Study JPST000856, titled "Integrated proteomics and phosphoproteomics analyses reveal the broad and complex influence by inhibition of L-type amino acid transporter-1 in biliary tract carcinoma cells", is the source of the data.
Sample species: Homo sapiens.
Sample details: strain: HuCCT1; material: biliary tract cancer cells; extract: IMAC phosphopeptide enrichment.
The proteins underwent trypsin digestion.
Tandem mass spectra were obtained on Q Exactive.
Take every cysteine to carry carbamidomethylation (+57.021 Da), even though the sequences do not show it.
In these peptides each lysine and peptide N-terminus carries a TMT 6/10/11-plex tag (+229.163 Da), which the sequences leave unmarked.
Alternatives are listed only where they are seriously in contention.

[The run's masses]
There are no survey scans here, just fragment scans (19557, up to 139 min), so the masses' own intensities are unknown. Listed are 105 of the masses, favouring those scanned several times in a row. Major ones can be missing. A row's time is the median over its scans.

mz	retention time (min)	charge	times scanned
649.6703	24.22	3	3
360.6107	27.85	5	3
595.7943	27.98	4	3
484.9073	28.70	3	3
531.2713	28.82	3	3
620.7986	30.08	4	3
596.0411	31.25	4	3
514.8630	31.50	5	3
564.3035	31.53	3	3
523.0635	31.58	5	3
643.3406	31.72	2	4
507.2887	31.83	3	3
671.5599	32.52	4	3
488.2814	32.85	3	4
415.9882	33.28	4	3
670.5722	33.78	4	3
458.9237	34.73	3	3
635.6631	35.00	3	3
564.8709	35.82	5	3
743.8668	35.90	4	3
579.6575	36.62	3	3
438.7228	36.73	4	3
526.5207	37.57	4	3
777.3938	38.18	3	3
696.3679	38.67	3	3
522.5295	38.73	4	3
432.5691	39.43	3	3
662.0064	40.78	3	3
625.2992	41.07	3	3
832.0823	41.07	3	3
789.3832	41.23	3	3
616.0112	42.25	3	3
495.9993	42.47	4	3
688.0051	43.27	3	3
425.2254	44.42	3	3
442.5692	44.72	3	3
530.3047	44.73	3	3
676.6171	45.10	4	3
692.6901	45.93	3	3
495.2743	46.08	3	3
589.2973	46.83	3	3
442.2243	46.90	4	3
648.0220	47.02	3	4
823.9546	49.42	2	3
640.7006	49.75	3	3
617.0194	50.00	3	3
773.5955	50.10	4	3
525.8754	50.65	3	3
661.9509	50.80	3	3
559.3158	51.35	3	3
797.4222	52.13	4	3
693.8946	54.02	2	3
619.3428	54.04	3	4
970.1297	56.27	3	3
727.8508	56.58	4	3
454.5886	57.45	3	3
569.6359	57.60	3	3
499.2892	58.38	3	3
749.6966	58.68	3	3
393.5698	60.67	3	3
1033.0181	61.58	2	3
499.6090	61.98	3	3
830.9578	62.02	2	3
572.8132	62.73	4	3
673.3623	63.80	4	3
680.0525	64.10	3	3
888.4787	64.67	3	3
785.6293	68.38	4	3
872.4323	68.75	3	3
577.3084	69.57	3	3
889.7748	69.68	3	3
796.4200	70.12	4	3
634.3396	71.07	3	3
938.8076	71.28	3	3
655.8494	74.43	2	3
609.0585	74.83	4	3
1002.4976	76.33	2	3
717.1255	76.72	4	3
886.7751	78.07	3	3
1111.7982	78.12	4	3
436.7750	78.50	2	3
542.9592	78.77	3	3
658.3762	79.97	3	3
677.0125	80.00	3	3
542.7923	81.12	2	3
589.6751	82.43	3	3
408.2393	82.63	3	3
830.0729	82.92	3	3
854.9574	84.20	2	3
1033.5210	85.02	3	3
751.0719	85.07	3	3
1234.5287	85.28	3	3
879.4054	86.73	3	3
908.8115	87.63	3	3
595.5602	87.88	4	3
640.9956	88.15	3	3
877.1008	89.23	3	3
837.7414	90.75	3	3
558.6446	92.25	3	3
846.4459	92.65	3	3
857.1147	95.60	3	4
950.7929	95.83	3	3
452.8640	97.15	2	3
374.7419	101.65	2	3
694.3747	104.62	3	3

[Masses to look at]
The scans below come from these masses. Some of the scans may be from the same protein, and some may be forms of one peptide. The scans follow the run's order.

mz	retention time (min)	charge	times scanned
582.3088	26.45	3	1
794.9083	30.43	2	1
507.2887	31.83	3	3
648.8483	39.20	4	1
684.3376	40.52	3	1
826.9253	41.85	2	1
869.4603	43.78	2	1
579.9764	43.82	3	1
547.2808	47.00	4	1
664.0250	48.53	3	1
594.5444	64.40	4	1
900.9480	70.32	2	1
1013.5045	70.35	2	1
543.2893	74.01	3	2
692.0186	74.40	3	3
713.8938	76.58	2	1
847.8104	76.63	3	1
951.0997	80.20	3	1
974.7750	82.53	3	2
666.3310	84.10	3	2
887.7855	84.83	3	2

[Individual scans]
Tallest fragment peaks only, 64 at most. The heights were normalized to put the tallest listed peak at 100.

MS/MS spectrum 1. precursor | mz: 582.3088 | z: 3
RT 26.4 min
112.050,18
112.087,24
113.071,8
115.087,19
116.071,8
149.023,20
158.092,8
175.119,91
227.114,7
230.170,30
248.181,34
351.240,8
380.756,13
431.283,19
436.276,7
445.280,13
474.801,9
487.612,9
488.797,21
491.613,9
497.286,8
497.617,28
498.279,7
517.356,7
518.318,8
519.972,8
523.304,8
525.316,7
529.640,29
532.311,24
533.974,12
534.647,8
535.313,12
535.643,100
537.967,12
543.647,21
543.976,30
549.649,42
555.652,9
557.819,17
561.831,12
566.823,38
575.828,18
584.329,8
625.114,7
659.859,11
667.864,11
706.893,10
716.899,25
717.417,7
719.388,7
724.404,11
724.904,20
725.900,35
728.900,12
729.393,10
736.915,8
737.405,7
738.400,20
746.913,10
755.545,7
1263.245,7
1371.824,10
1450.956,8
Shortlist:
1. KGGSTSSS(ph)PSRR: 0.85
2. something else: 0.15
Source protein: Delta(14)-sterol reductase LBR (LBR, Q14739)
Identified fragments:
175.119 y1
351.240 b3 2+
445.280 b5 2+
488.797 b6 2+
532.311 b7 2+
158.092 y1-NH3
498.279 y4-NH3
584.329 y5-H3PO4
436.276 b5-H2O 2+
523.304 b7-H2O 2+
566.823 b8-H3PO4 2+
736.915 b11-H3PO4 2+
549.649 parent-H3PO4 3+
112.087 imm R-NH3
230.170 whole tag

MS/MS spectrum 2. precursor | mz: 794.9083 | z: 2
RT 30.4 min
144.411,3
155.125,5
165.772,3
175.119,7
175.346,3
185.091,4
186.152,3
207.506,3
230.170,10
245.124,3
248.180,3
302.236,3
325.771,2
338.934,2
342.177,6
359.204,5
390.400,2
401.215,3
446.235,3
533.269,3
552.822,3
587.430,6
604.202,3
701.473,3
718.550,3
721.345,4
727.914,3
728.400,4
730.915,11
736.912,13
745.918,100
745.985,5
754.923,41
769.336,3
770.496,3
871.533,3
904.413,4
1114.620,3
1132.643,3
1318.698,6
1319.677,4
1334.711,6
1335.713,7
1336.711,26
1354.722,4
Shortlist:
1. KGGS(ph)TSSSPSR: 0.95
Source protein: Delta(14)-sterol reductase LBR (LBR, Q14739)
Identified fragments:
175.119 y1
359.204 y3
446.235 y4
533.269 y5
721.345 y7
587.430 b1
701.473 b3
245.124 y2-NH3
342.177 y3-NH3
904.413 y10-H3PO4
770.496 b4-H3PO4
871.533 b5-H3PO4
1132.643 b8-H3PO4
745.918 parent-H3PO4 2+
185.091 internal SP
230.170 whole tag

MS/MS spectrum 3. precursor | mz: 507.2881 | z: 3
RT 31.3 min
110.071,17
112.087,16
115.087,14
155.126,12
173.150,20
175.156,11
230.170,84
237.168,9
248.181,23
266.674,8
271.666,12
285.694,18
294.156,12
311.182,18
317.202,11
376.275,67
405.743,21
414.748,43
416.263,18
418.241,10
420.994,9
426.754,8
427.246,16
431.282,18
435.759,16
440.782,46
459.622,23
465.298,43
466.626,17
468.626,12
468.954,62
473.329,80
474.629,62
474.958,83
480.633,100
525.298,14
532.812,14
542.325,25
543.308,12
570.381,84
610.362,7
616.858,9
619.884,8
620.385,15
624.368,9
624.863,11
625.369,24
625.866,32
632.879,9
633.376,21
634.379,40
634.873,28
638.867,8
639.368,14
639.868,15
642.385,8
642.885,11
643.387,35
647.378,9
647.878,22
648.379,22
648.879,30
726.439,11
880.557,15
Shortlist:
1. SRS(ph)PGRPPK: 0.99
Source protein: Delta(14)-sterol reductase LBR (LBR, Q14739)
Identified fragments:
376.275 y1
473.329 y2
237.168 y2 2+
570.381 y3
285.694 y3 2+
880.557 y6
440.782 y6 2+
317.202 b1
542.325 b3-H3PO4
271.666 b3-H3PO4 2+
426.754 b6-H3PO4 2+
474.629 parent-H3PO4 3+
311.182 internal PGR
112.087 imm R-NH3
230.170 whole tag

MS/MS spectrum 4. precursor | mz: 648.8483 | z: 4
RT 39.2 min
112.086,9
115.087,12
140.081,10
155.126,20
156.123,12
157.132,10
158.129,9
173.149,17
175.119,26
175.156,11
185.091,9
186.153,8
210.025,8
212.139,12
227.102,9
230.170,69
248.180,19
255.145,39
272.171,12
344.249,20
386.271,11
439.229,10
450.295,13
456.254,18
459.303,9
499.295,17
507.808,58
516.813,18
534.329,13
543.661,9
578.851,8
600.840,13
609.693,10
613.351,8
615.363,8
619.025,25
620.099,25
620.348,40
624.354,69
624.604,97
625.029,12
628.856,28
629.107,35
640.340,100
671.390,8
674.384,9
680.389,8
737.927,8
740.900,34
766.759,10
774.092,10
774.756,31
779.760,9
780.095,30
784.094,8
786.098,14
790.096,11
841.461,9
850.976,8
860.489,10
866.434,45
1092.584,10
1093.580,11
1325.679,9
Shortlist:
1. RSKS(ph)DGEAKPEPSPSPR: 0.60
2. RS(ph)KSDGEAKPEPSPSPR: 0.40
The peaks do not settle the modification site.
Source protein: DNA (cytosine-5)-methyltransferase 1 (DNMT1, P26358)
Identified fragments (first sequence):
175.119 y1
272.171 y2
456.254 y4
640.340 y6
866.434 y8
740.900 y12 2+
386.271 b1
255.145 y2-NH3
439.229 y4-NH3
450.295 b4-H3PO4 2+
507.808 b5-H3PO4 2+
600.840 b7-H3PO4 2+
624.354 parent-H3PO4 4+
615.363 internal GEAK
112.086 imm R-NH3
230.170 whole tag
624.604 parent-H3PO4 4+ M+1

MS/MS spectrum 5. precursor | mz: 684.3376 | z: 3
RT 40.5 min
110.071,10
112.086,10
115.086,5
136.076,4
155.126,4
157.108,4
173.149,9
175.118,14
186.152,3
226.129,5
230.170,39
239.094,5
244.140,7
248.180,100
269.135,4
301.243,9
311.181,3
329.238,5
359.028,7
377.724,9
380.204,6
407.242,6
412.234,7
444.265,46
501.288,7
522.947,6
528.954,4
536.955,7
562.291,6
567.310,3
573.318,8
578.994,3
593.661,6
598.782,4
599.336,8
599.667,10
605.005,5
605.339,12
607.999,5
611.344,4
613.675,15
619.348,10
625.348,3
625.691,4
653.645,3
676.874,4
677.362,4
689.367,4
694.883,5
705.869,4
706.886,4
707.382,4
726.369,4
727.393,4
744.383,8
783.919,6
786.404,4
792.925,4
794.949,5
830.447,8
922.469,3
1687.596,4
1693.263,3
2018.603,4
Shortlist: not identified

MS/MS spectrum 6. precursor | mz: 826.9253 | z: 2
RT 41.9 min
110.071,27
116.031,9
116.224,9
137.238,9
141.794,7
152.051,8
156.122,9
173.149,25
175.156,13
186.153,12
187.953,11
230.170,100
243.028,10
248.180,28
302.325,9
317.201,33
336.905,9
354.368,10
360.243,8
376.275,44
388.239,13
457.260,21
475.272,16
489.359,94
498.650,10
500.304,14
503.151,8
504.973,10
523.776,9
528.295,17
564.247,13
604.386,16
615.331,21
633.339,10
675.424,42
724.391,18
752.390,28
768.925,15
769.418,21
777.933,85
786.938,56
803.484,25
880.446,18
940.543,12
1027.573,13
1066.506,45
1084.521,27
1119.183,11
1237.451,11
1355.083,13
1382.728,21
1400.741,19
Shortlist:
1. SAS(ph)ASHQADIK: 0.65
2. SASAS(ph)HQADIK: 0.30
The peaks do not settle the modification site.
Source protein: Delta(14)-sterol reductase LBR (LBR, Q14739)
Identified fragments (first sequence):
376.275 y1
489.359 y2
604.386 y3
675.424 y4
803.484 y5
940.543 y6
1027.573 y7
317.201 b1
388.239 b2
457.260 b3-H3PO4
528.295 b4-H3PO4
615.331 b5-H3PO4
752.390 b6-H3PO4
880.446 b7-H3PO4
1066.506 b9-H3PO4
360.243 a2
777.933 parent-H3PO4 2+
110.071 imm H
230.170 whole tag

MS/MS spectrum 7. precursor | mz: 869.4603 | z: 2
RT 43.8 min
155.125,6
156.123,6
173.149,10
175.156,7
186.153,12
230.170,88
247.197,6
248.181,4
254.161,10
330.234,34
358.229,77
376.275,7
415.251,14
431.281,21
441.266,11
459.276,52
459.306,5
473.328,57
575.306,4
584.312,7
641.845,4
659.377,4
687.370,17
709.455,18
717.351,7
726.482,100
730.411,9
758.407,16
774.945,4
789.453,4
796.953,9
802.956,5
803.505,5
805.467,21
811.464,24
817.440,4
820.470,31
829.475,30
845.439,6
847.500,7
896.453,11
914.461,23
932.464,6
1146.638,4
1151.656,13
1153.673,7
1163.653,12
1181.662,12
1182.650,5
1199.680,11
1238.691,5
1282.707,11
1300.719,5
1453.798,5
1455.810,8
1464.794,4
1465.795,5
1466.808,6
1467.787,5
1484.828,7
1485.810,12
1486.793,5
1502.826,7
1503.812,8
Shortlist:
1. QTPMASS(ph)PRPK: 0.99
Source protein: Heterochromatin protein 1-binding protein 3 (HP1BP3, Q5SSJ5)
Identified fragments:
376.275 y1
473.328 y2
726.482 y4
358.229 b1
459.276 b2
687.370 b4
758.407 b5
845.439 b6
709.455 y4-NH3
1181.662 y9-H3PO4
1282.707 y10-H3PO4
441.266 b2-H2O
914.461 b7-H3PO4
584.312 b9-H3PO4 2+
330.234 a1
431.281 a2
659.377 a4
730.411 a5
817.440 a6
820.470 parent-H3PO4 2+
254.161 internal PR
230.170 whole tag

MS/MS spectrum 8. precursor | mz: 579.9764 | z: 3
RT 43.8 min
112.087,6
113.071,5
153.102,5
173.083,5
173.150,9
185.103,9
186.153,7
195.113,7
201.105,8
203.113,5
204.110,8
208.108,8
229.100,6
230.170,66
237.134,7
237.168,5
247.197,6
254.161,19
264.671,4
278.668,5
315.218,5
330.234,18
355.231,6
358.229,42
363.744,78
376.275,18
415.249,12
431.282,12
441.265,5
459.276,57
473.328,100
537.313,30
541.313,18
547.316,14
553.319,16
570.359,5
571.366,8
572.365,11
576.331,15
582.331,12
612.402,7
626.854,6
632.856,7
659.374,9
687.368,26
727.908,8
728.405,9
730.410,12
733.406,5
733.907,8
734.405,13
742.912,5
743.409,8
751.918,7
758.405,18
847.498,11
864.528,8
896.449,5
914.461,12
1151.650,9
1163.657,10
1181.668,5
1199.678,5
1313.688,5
Same neutral mass as scan 7, at another charge and at about the same time. Shared peaks include scan 7's b1, b2, b4, b5, y1 and y2.
Shortlist:
1. QTPMASS(ph)PRPK: 0.85
2. QTPMAS(ph)SPRPK: 0.10
The peaks do not settle the modification site.
Source protein: Heterochromatin protein 1-binding protein 3 (HP1BP3, Q5SSJ5)
Identified fragments (first sequence):
376.275 y1
473.328 y2
237.168 y2 2+
315.218 y3 2+
363.744 y4 2+
358.229 b1
459.276 b2
687.368 b4
758.405 b5
612.402 y3-NH3
355.231 y4-NH3 2+
1181.668 y9-H3PO4
441.265 b2-H2O
914.461 b7-H3PO4
330.234 a1
431.282 a2
659.374 a4
730.410 a5
547.316 parent-H3PO4 3+
201.105 internal PM-CO
229.100 internal PM
254.161 internal PR
112.087 imm R-NH3
230.170 whole tag

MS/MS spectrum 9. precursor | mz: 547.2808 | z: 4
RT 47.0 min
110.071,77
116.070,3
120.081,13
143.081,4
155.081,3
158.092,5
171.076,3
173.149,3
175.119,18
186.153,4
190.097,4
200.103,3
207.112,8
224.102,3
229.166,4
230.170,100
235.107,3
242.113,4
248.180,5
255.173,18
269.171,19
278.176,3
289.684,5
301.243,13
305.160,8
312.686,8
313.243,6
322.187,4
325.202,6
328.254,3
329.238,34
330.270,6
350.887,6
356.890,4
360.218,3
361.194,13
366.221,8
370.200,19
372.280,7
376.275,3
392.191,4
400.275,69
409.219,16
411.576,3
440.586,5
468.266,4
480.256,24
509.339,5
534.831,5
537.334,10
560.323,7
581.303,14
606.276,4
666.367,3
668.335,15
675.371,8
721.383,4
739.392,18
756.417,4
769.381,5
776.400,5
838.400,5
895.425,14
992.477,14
Shortlist:
1. VAHSDKPGS(ph)TSTASFR: 0.95
2. VAHSDKPGST(ph)STASFR: 0.05
The peaks do not settle the modification site.
Source protein: Vesicle-associated membrane protein-associated protein A (VAPA, Q9P0L0)
Identified fragments (first sequence):
175.119 y1
322.187 y2
409.219 y3
480.256 y4
581.303 y5
668.335 y6
769.381 y7
329.238 b1
400.275 b2
537.334 b3
269.171 b3 2+
312.686 b4 2+
739.392 b5
370.200 b5 2+
366.221 b6 3+
158.092 y1-NH3
305.160 y2-NH3
392.191 y3-NH3
838.400 y8-H3PO4
895.425 y9-H3PO4
992.477 y10-H3PO4
675.371 y11-H3PO4 2+
776.400 y13-H3PO4 2+
721.383 b5-H2O
361.194 b5-H2O 2+
301.243 a1
372.280 a2
509.339 a3
155.081 internal PG
207.112 internal SF-CO
235.107 internal SF
560.323 internal SDK
110.071 imm H
120.081 imm F
230.170 whole tag

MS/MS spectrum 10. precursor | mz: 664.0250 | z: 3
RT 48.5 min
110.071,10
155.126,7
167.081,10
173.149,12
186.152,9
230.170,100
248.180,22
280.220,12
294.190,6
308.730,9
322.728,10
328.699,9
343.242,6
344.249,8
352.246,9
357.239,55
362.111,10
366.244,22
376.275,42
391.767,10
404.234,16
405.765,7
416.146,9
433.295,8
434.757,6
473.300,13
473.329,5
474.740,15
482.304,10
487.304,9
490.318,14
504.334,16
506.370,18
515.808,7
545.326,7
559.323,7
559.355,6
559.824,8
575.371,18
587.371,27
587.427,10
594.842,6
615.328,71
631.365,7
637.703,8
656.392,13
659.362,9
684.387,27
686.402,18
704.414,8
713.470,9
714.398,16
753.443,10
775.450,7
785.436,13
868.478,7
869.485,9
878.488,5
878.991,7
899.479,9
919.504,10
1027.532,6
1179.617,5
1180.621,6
Shortlist:
1. KGS(ph)PYGSAEAQK: 0.99
Source protein: Discoidin, CUB and LCCL domain-containing protein 1 (DCBLD1, Q8N8Z6)
Identified fragments:
376.275 y1
504.334 y2
575.371 y3
704.414 y4
775.450 y5
919.504 y7
1179.617 y9
587.427 b1
322.728 b2 2+
487.304 y2-NH3
686.402 y4-H2O
713.470 b3-H3PO4
357.239 b3-H3PO4 2+
405.765 b4-H3PO4 2+
515.808 b6-H3PO4 2+
559.323 b7-H3PO4 2+
594.842 b8-H3PO4 2+
659.362 b9-H3PO4 2+
631.365 parent-H3PO4 3+
230.170 whole tag
559.824 b7-H3PO4 2+ M+1
1180.621 y9 M+1

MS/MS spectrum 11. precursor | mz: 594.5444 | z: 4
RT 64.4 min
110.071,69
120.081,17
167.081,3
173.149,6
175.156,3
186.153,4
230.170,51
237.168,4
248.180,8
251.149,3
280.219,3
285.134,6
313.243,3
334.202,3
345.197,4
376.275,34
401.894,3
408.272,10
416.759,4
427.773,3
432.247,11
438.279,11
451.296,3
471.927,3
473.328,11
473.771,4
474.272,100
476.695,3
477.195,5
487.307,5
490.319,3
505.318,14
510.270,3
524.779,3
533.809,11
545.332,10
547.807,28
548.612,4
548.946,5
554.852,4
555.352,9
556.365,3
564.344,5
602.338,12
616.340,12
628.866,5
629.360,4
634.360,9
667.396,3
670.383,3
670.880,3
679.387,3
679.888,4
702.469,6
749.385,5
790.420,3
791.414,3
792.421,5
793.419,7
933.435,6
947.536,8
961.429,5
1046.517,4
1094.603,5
Shortlist:
1. KMNDFHIS(ph)DDEEK: 0.99
Source protein: Microtubule-associated protein 9 (MAP9, Q49MG5)
Identified fragments:
376.275 y1
505.318 y2
634.360 y3
749.385 y4
416.759 b3 2+
947.536 b4
474.272 b4 2+
1094.603 b5
547.807 b5 2+
616.340 b6 2+
487.307 y2-H2O
933.435 y6-H3PO4
1046.517 y7-H3PO4
251.149 internal HI
285.134 internal FH
110.071 imm H
120.081 imm F
230.170 whole tag

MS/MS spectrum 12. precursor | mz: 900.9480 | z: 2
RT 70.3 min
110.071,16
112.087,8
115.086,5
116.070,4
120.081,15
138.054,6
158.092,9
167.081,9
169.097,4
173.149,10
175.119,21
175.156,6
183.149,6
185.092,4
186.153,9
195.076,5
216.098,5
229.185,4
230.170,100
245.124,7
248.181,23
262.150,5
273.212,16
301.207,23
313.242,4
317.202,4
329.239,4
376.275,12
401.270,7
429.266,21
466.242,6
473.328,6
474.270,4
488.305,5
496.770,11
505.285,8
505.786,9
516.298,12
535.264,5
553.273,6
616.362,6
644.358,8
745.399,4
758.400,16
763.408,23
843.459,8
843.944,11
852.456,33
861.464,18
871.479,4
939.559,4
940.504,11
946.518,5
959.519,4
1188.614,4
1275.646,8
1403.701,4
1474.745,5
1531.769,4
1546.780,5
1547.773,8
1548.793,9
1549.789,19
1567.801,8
Shortlist:
1. AQSQNLS(ph)PLSGFSR: 0.99
Source protein: Cingulin (CGN, Q9P2M7)
Identified fragments:
175.119 y1
262.150 y2
466.242 y4
553.273 y5
763.408 y7
301.207 b1
429.266 b2
516.298 b3
644.358 b4
758.400 b5
871.479 b6
158.092 y1-NH3
245.124 y2-NH3
535.264 y5-H2O
745.399 y7-H2O
940.504 b7-H3PO4
273.212 a1
401.270 a2
488.305 a3
616.362 a4
112.087 imm R-NH3
120.081 imm F
230.170 whole tag

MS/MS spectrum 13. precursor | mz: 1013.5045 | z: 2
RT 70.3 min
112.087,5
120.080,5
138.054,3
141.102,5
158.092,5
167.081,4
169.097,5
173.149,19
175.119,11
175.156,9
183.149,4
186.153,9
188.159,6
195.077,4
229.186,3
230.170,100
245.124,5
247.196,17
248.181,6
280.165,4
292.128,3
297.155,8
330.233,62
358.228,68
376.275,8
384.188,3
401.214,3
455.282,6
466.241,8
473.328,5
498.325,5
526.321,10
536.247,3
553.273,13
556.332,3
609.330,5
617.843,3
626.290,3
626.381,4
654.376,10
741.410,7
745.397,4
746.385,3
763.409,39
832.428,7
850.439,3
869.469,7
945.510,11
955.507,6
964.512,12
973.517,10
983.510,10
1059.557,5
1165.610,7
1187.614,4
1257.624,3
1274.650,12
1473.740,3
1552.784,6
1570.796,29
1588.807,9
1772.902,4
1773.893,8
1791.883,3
Relative to scan 12, the neutral mass is about 225.11 Da heavier. Recurring here: that scan's y1, y4, y5 and y7. Moved by the same mass: scan 12's b1 to 526.321 (b3 here), b2 to 654.376 (b4 here), b3 to 741.410 (b5 here), b4 to 869.469 (b6 here), b5 to 983.510 (b7 here).
Shortlist:
1. QPAQSQNLS(ph)PLSGFSR: 0.99
Source protein: Cingulin (CGN, Q9P2M7)
Identified fragments:
175.119 y1
466.241 y4
553.273 y5
763.409 y7
358.228 b1
455.282 b2
526.321 b3
654.376 b4
741.410 b5
869.469 b6
983.510 b7
1473.740 b11
158.092 y1-NH3
245.124 y2-NH3
536.247 y5-NH3
745.397 y7-H2O
746.385 y7-NH3
832.428 y8-H3PO4
945.510 y9-H3PO4
1059.557 y10-H3PO4
1187.614 y11-H3PO4
1274.650 y12-H3PO4
1570.796 y15-H3PO4
1165.610 b9-H3PO4
330.233 a1
498.325 a3
626.381 a4
964.512 parent-H3PO4 2+
141.102 internal PA-CO
169.097 internal PA
292.128 internal SGF
297.155 internal PAQ
384.188 internal PAQS
626.290 internal PAQSQN
112.087 imm R-NH3
120.080 imm F
230.170 whole tag

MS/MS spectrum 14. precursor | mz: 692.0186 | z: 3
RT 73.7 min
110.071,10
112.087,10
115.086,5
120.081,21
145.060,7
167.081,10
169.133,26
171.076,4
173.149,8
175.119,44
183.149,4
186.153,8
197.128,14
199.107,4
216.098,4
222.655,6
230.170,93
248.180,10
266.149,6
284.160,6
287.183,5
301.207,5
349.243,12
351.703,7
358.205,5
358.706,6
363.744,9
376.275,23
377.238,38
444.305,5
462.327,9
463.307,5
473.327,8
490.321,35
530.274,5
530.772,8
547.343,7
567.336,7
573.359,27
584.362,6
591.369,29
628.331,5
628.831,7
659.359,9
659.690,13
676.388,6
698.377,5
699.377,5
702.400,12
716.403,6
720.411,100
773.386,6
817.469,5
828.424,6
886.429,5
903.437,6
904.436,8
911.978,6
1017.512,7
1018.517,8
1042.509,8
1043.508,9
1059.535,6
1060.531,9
Shortlist:
1. FITEPVSGAEMGT(ph)LRR with an M+1 precursor: 0.85
2. FITEPVS(ph)GAEMGTLRR with an M+1 precursor: 0.05
The peaks do not settle the modification site.
Source protein: Cingulin (CGN, Q9P2M7)
Identified fragments (first sequence):
175.119 y1
444.305 y3
222.655 y3 2+
377.238 b1
490.321 b2
591.369 b3
720.411 b4
817.469 b5
584.362 y5-H3PO4
358.205 y6-H3PO4 2+
1059.535 y10-H3PO4
530.274 y10-H3PO4 2+
628.331 y12-H3PO4 2+
573.359 b3-H2O
702.400 b4-H2O
349.243 a1
462.327 a2
145.060 internal SG
169.133 internal PV-CO
197.128 internal PV
216.098 internal SGA
266.149 internal PVS-H2O
284.160 internal PVS
112.087 imm R-NH3
120.081 imm F
230.170 whole tag
358.706 y6-H3PO4 2+ M+1
530.772 y10-H3PO4 2+ M+1
628.831 y12-H3PO4 2+ M+1
1060.531 y10-H3PO4 M+1

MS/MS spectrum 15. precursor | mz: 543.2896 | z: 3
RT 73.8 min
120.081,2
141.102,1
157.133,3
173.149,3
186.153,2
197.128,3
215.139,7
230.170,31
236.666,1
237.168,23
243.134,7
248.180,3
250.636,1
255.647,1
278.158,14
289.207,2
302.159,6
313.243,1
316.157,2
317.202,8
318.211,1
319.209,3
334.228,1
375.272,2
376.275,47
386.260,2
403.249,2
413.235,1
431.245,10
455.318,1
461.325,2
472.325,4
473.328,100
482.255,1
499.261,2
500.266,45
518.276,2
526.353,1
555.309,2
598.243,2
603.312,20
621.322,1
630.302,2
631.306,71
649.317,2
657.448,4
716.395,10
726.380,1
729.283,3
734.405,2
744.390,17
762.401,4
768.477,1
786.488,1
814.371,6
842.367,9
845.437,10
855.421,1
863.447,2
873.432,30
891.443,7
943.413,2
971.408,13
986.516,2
Shortlist:
1. SNS(ph)MLELAPK: 0.99
Source protein: Cingulin (CGN, Q9P2M7)
Identified fragments:
376.275 y1
473.328 y2
237.168 y2 2+
657.448 y4
786.488 y5
317.202 b1
431.245 b2
598.243 b3
729.283 b4
842.367 b5
971.408 b6
455.318 y2-H2O
526.353 y3-H2O
768.477 y5-H2O
413.235 b2-H2O
500.266 b3-H3PO4
631.306 b4-H3PO4
744.390 b5-H3PO4
873.432 b6-H3PO4
986.516 b7-H3PO4
289.207 a1
403.249 a2
814.371 a5
943.413 a6
215.139 internal LE-CO
243.134 internal LE
230.170 whole tag

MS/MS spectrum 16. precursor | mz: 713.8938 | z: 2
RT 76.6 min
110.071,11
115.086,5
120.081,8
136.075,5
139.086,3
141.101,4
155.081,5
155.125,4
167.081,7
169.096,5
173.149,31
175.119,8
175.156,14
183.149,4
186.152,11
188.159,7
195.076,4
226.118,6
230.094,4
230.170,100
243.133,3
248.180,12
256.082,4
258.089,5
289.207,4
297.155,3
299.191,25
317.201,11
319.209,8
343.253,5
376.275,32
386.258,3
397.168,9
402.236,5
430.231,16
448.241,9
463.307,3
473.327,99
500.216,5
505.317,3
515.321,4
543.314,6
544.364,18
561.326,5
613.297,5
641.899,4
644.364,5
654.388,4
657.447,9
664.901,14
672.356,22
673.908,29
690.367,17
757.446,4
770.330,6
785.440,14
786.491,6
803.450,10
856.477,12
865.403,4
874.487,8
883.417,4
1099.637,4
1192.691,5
Compared with scan 15, this peptide measures about 201.07 Da lighter. Shared peaks include scan 15's y1, y2, y4 and y5. Shifted by that mass: scan 15's b3 to 397.168 (b1 here), b6 to 770.330 (b4 here).
Shortlist:
1. S(ph)MLELAPK: 0.99
Source protein: Cingulin (CGN, Q9P2M7)
Identified fragments:
376.275 y1
473.327 y2
544.364 y3
657.447 y4
786.491 y5
397.168 b1
770.330 b4
883.417 b5
430.231 b2-H3PO4
543.314 b3-H3PO4
672.356 b4-H3PO4
785.440 b5-H3PO4
865.403 b5-H2O
856.477 b6-H3PO4
500.216 a2
613.297 a3
664.901 parent-H3PO4 2+
230.170 whole tag

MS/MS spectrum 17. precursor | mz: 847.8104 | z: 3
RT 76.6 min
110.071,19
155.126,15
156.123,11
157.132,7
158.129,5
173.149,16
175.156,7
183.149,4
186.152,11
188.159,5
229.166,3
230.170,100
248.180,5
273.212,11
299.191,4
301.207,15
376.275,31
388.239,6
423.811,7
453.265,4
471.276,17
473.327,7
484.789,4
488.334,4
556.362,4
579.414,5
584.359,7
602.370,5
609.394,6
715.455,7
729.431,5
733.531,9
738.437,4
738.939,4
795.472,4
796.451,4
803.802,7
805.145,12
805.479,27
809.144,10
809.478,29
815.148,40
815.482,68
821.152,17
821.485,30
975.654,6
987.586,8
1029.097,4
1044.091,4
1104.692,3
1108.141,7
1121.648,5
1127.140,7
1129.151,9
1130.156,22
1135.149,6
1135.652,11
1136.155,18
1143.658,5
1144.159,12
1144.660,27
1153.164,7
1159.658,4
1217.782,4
Shortlist:
1. AST(ph)LLRDEELEEIKK: 0.95
Source protein: Calcineurin B homologous protein 1 (CHP1, Q99653)
Identified fragments:
376.275 y1
733.531 y2
423.811 y3 2+
975.654 y4
488.334 y4 2+
1104.692 y5
1217.782 y6
609.394 y6 2+
738.437 y8 2+
301.207 b1
388.239 b2
729.431 y8-H2O 2+
471.276 b3-H3PO4
584.359 b4-H3PO4
484.789 b7-H3PO4 2+
273.212 a1
815.148 parent-H3PO4 3+
230.170 whole tag
738.939 y8 2+ M+1
815.482 parent-H3PO4 3+ M+1

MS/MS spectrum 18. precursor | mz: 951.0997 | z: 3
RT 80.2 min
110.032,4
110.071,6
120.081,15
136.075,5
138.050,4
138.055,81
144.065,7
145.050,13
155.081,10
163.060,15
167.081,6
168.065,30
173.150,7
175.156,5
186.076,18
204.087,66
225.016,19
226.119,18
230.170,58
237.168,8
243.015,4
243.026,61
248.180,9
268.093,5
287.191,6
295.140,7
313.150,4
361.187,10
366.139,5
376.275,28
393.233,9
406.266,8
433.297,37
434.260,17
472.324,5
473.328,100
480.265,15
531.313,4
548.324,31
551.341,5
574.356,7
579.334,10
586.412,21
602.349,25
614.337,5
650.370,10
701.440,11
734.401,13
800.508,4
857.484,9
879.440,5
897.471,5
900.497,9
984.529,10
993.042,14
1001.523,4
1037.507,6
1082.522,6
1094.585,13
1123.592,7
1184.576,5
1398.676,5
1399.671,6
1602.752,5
Shortlist:
1. GFPAPSQSST(ph)SDEEPGAYWN(deam)GK: 0.70
2. something else: 0.30
Source protein: Cingulin (CGN, Q9P2M7), if the peptide is right
Identified fragments:
376.275 y1
433.297 y2
548.324 y3
734.401 y4
897.471 y5
287.191 b1
434.260 b2
531.313 b3
602.349 b4
1001.523 b8
406.266 a2
574.356 a4
226.119 internal PGA
295.140 internal PSQ-H2O
313.150 internal PSQ
120.081 imm F
136.075 imm Y
230.170 whole tag

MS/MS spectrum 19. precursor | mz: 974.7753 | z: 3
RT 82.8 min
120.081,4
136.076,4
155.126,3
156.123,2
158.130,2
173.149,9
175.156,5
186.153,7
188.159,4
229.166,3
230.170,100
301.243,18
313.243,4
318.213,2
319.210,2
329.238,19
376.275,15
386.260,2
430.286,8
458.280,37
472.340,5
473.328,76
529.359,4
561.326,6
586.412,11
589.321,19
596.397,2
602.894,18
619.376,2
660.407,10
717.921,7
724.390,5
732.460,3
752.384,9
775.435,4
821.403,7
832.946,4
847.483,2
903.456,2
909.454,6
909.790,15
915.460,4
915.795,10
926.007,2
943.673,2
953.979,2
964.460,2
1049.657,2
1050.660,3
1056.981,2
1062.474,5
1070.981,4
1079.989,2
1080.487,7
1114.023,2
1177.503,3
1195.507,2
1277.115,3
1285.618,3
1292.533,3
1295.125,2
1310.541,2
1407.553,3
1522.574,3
Shortlist:
1. VEMYS(ph)GS(ph)DDDDDFNKLPK: 0.99
Source protein: Eukaryotic translation initiation factor 5B (EIF5B, O60841)
Identified fragments:
376.275 y1
473.328 y2
586.412 y3
943.673 y4
472.340 y4 2+
529.359 y5 2+
602.894 y6 2+
660.407 y7 2+
717.921 y8 2+
775.435 y9 2+
832.946 y10 2+
329.238 b1
458.280 b2
589.321 b3
752.384 b4
821.403 b5-H3PO4
301.243 a1
430.286 a2
561.326 a3
724.390 a4
619.376 internal FNK
732.460 internal FNKL
120.081 imm F
136.076 imm Y
230.170 whole tag

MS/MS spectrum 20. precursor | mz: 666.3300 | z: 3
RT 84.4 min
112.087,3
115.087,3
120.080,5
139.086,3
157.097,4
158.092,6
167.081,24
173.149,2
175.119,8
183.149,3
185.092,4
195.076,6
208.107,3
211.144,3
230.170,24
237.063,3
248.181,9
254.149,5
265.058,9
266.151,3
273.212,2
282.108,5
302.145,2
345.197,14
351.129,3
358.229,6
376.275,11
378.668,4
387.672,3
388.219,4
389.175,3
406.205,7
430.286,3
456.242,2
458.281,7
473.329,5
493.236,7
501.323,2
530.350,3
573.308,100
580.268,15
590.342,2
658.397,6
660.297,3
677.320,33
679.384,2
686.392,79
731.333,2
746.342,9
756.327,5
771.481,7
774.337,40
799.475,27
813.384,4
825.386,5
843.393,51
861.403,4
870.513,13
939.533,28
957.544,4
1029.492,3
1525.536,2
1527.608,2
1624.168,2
Shortlist:
1. DLDLLASVPS(ph)PSSSGSR: 0.99
Source protein: Stromal membrane-associated protein 2 (SMAP2, Q8WU79)
Identified fragments:
175.119 y1
406.205 y4
493.236 y5
580.268 y6
677.320 y7
345.197 b1
458.281 b2
573.308 b3
686.392 b4
799.475 b5
870.513 b6
957.544 b7
158.092 y1-NH3
302.145 y3-NH3
389.175 y4-NH3
660.297 y7-NH3
746.342 y8-H3PO4
843.393 y9-H3PO4
1029.492 y11-H3PO4
939.533 b7-H2O
430.286 a2
658.397 a4
771.481 a5
157.097 internal PS-CO
167.081 internal PS-H2O
185.092 internal PS
237.063 internal PS(ph)-CO
265.058 internal PS(ph)
112.087 imm R-NH3
230.170 whole tag

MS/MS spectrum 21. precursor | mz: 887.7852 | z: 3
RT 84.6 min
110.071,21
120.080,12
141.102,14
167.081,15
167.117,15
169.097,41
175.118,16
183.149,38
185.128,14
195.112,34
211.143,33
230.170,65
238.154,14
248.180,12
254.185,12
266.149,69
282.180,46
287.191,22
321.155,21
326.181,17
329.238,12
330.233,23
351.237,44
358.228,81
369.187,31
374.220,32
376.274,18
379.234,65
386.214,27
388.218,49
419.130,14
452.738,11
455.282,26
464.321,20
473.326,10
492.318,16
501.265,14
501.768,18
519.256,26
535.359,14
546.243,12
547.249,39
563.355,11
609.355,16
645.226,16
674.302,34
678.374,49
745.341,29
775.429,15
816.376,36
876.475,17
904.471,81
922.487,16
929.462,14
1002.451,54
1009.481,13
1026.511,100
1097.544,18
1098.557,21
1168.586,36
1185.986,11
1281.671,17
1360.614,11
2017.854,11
Shortlist:
1. GAPPGS(ph)PEPPALLAAPLAAGACPGGR: 0.99
Source protein: Microtubule cross-linking factor 1 (MTCL1, Q9Y4B5)
Identified fragments:
175.118 y1
386.214 y4
546.243 y5
674.302 y7
745.341 y8
816.376 y9
929.462 y10
1026.511 y11
1097.544 y12
1168.586 y13
1281.671 y14
287.191 b1
358.228 b2
455.282 b3
609.355 b5
1002.451 b8
369.187 y4-NH3
1009.481 y11-NH3
678.374 b6-H3PO4
775.429 b7-H3PO4
904.471 b8-H3PO4
330.233 a2
141.102 internal AP-CO
167.117 internal PP-CO
169.097 internal AP
183.149 internal PL-CO
185.128 internal AL
195.112 internal PP
211.143 internal PL
266.149 internal APP
282.180 internal PAL
379.234 internal PPAL
419.130 internal PPGS(ph)
492.318 internal PPALL
563.355 internal PPALLA
645.226 internal PPGS(ph)PE
230.170 whole tag
1098.557 y12 M+1

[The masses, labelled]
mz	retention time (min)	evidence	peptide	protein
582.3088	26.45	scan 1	KGGSTSSS(ph)PSRR	LBR
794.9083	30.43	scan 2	KGGS(ph)TSSSPSR	LBR
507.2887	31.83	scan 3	SRS(ph)PGRPPK	LBR
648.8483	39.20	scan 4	RSKS(ph)DGEAKPEPSPSPR (site uncertain)	DNMT1
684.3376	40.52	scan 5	unlabelled	-
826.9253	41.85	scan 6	SAS(ph)ASHQADIK (site uncertain)	LBR
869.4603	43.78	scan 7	QTPMASS(ph)PRPK	HP1BP3
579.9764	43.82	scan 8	QTPMASS(ph)PRPK (site uncertain)	HP1BP3
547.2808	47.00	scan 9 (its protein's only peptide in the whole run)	VAHSDKPGS(ph)TSTASFR (site uncertain)	VAPA (rests on one peptide)
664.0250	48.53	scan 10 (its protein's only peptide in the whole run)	KGS(ph)PYGSAEAQK	DCBLD1 (rests on one peptide)
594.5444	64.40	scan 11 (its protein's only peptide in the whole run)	KMNDFHIS(ph)DDEEK	MAP9 (rests on one peptide)
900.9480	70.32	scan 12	AQSQNLS(ph)PLSGFSR	CGN
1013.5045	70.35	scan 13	QPAQSQNLS(ph)PLSGFSR	CGN
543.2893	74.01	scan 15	SNS(ph)MLELAPK	CGN
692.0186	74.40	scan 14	FITEPVSGAEMGT(ph)LRR with an M+1 precursor (site uncertain)	CGN
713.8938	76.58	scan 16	S(ph)MLELAPK	CGN
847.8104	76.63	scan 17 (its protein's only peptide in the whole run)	AST(ph)LLRDEELEEIKK	CHP1 (rests on one peptide)
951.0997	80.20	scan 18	GFPAPSQSST(ph)SDEEPGAYWN(deam)GK (uncertain)	CGN, if the peptide is right
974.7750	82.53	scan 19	VEMYS(ph)GS(ph)DDDDDFNKLPK	EIF5B
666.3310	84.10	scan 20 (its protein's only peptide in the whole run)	DLDLLASVPS(ph)PSSSGSR	SMAP2 (rests on one peptide)
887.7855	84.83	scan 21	GAPPGS(ph)PEPPALLAAPLAAGACPGGR	MTCL1

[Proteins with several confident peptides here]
- Scans 1, 2, 3 and 6: 4 peptides of Delta(14)-sterol reductase LBR (LBR, Q14739). These scans cover residues 64-75, 84-92 and 97-107 of its 615 residues.
- Scans 12, 13, 14, 15 and 16: 5 peptides of Cingulin (CGN, Q9P2M7). These scans cover residues 22-37, 153-162 and 250-265 of its 1203 residues. Scan 18 may belong here too.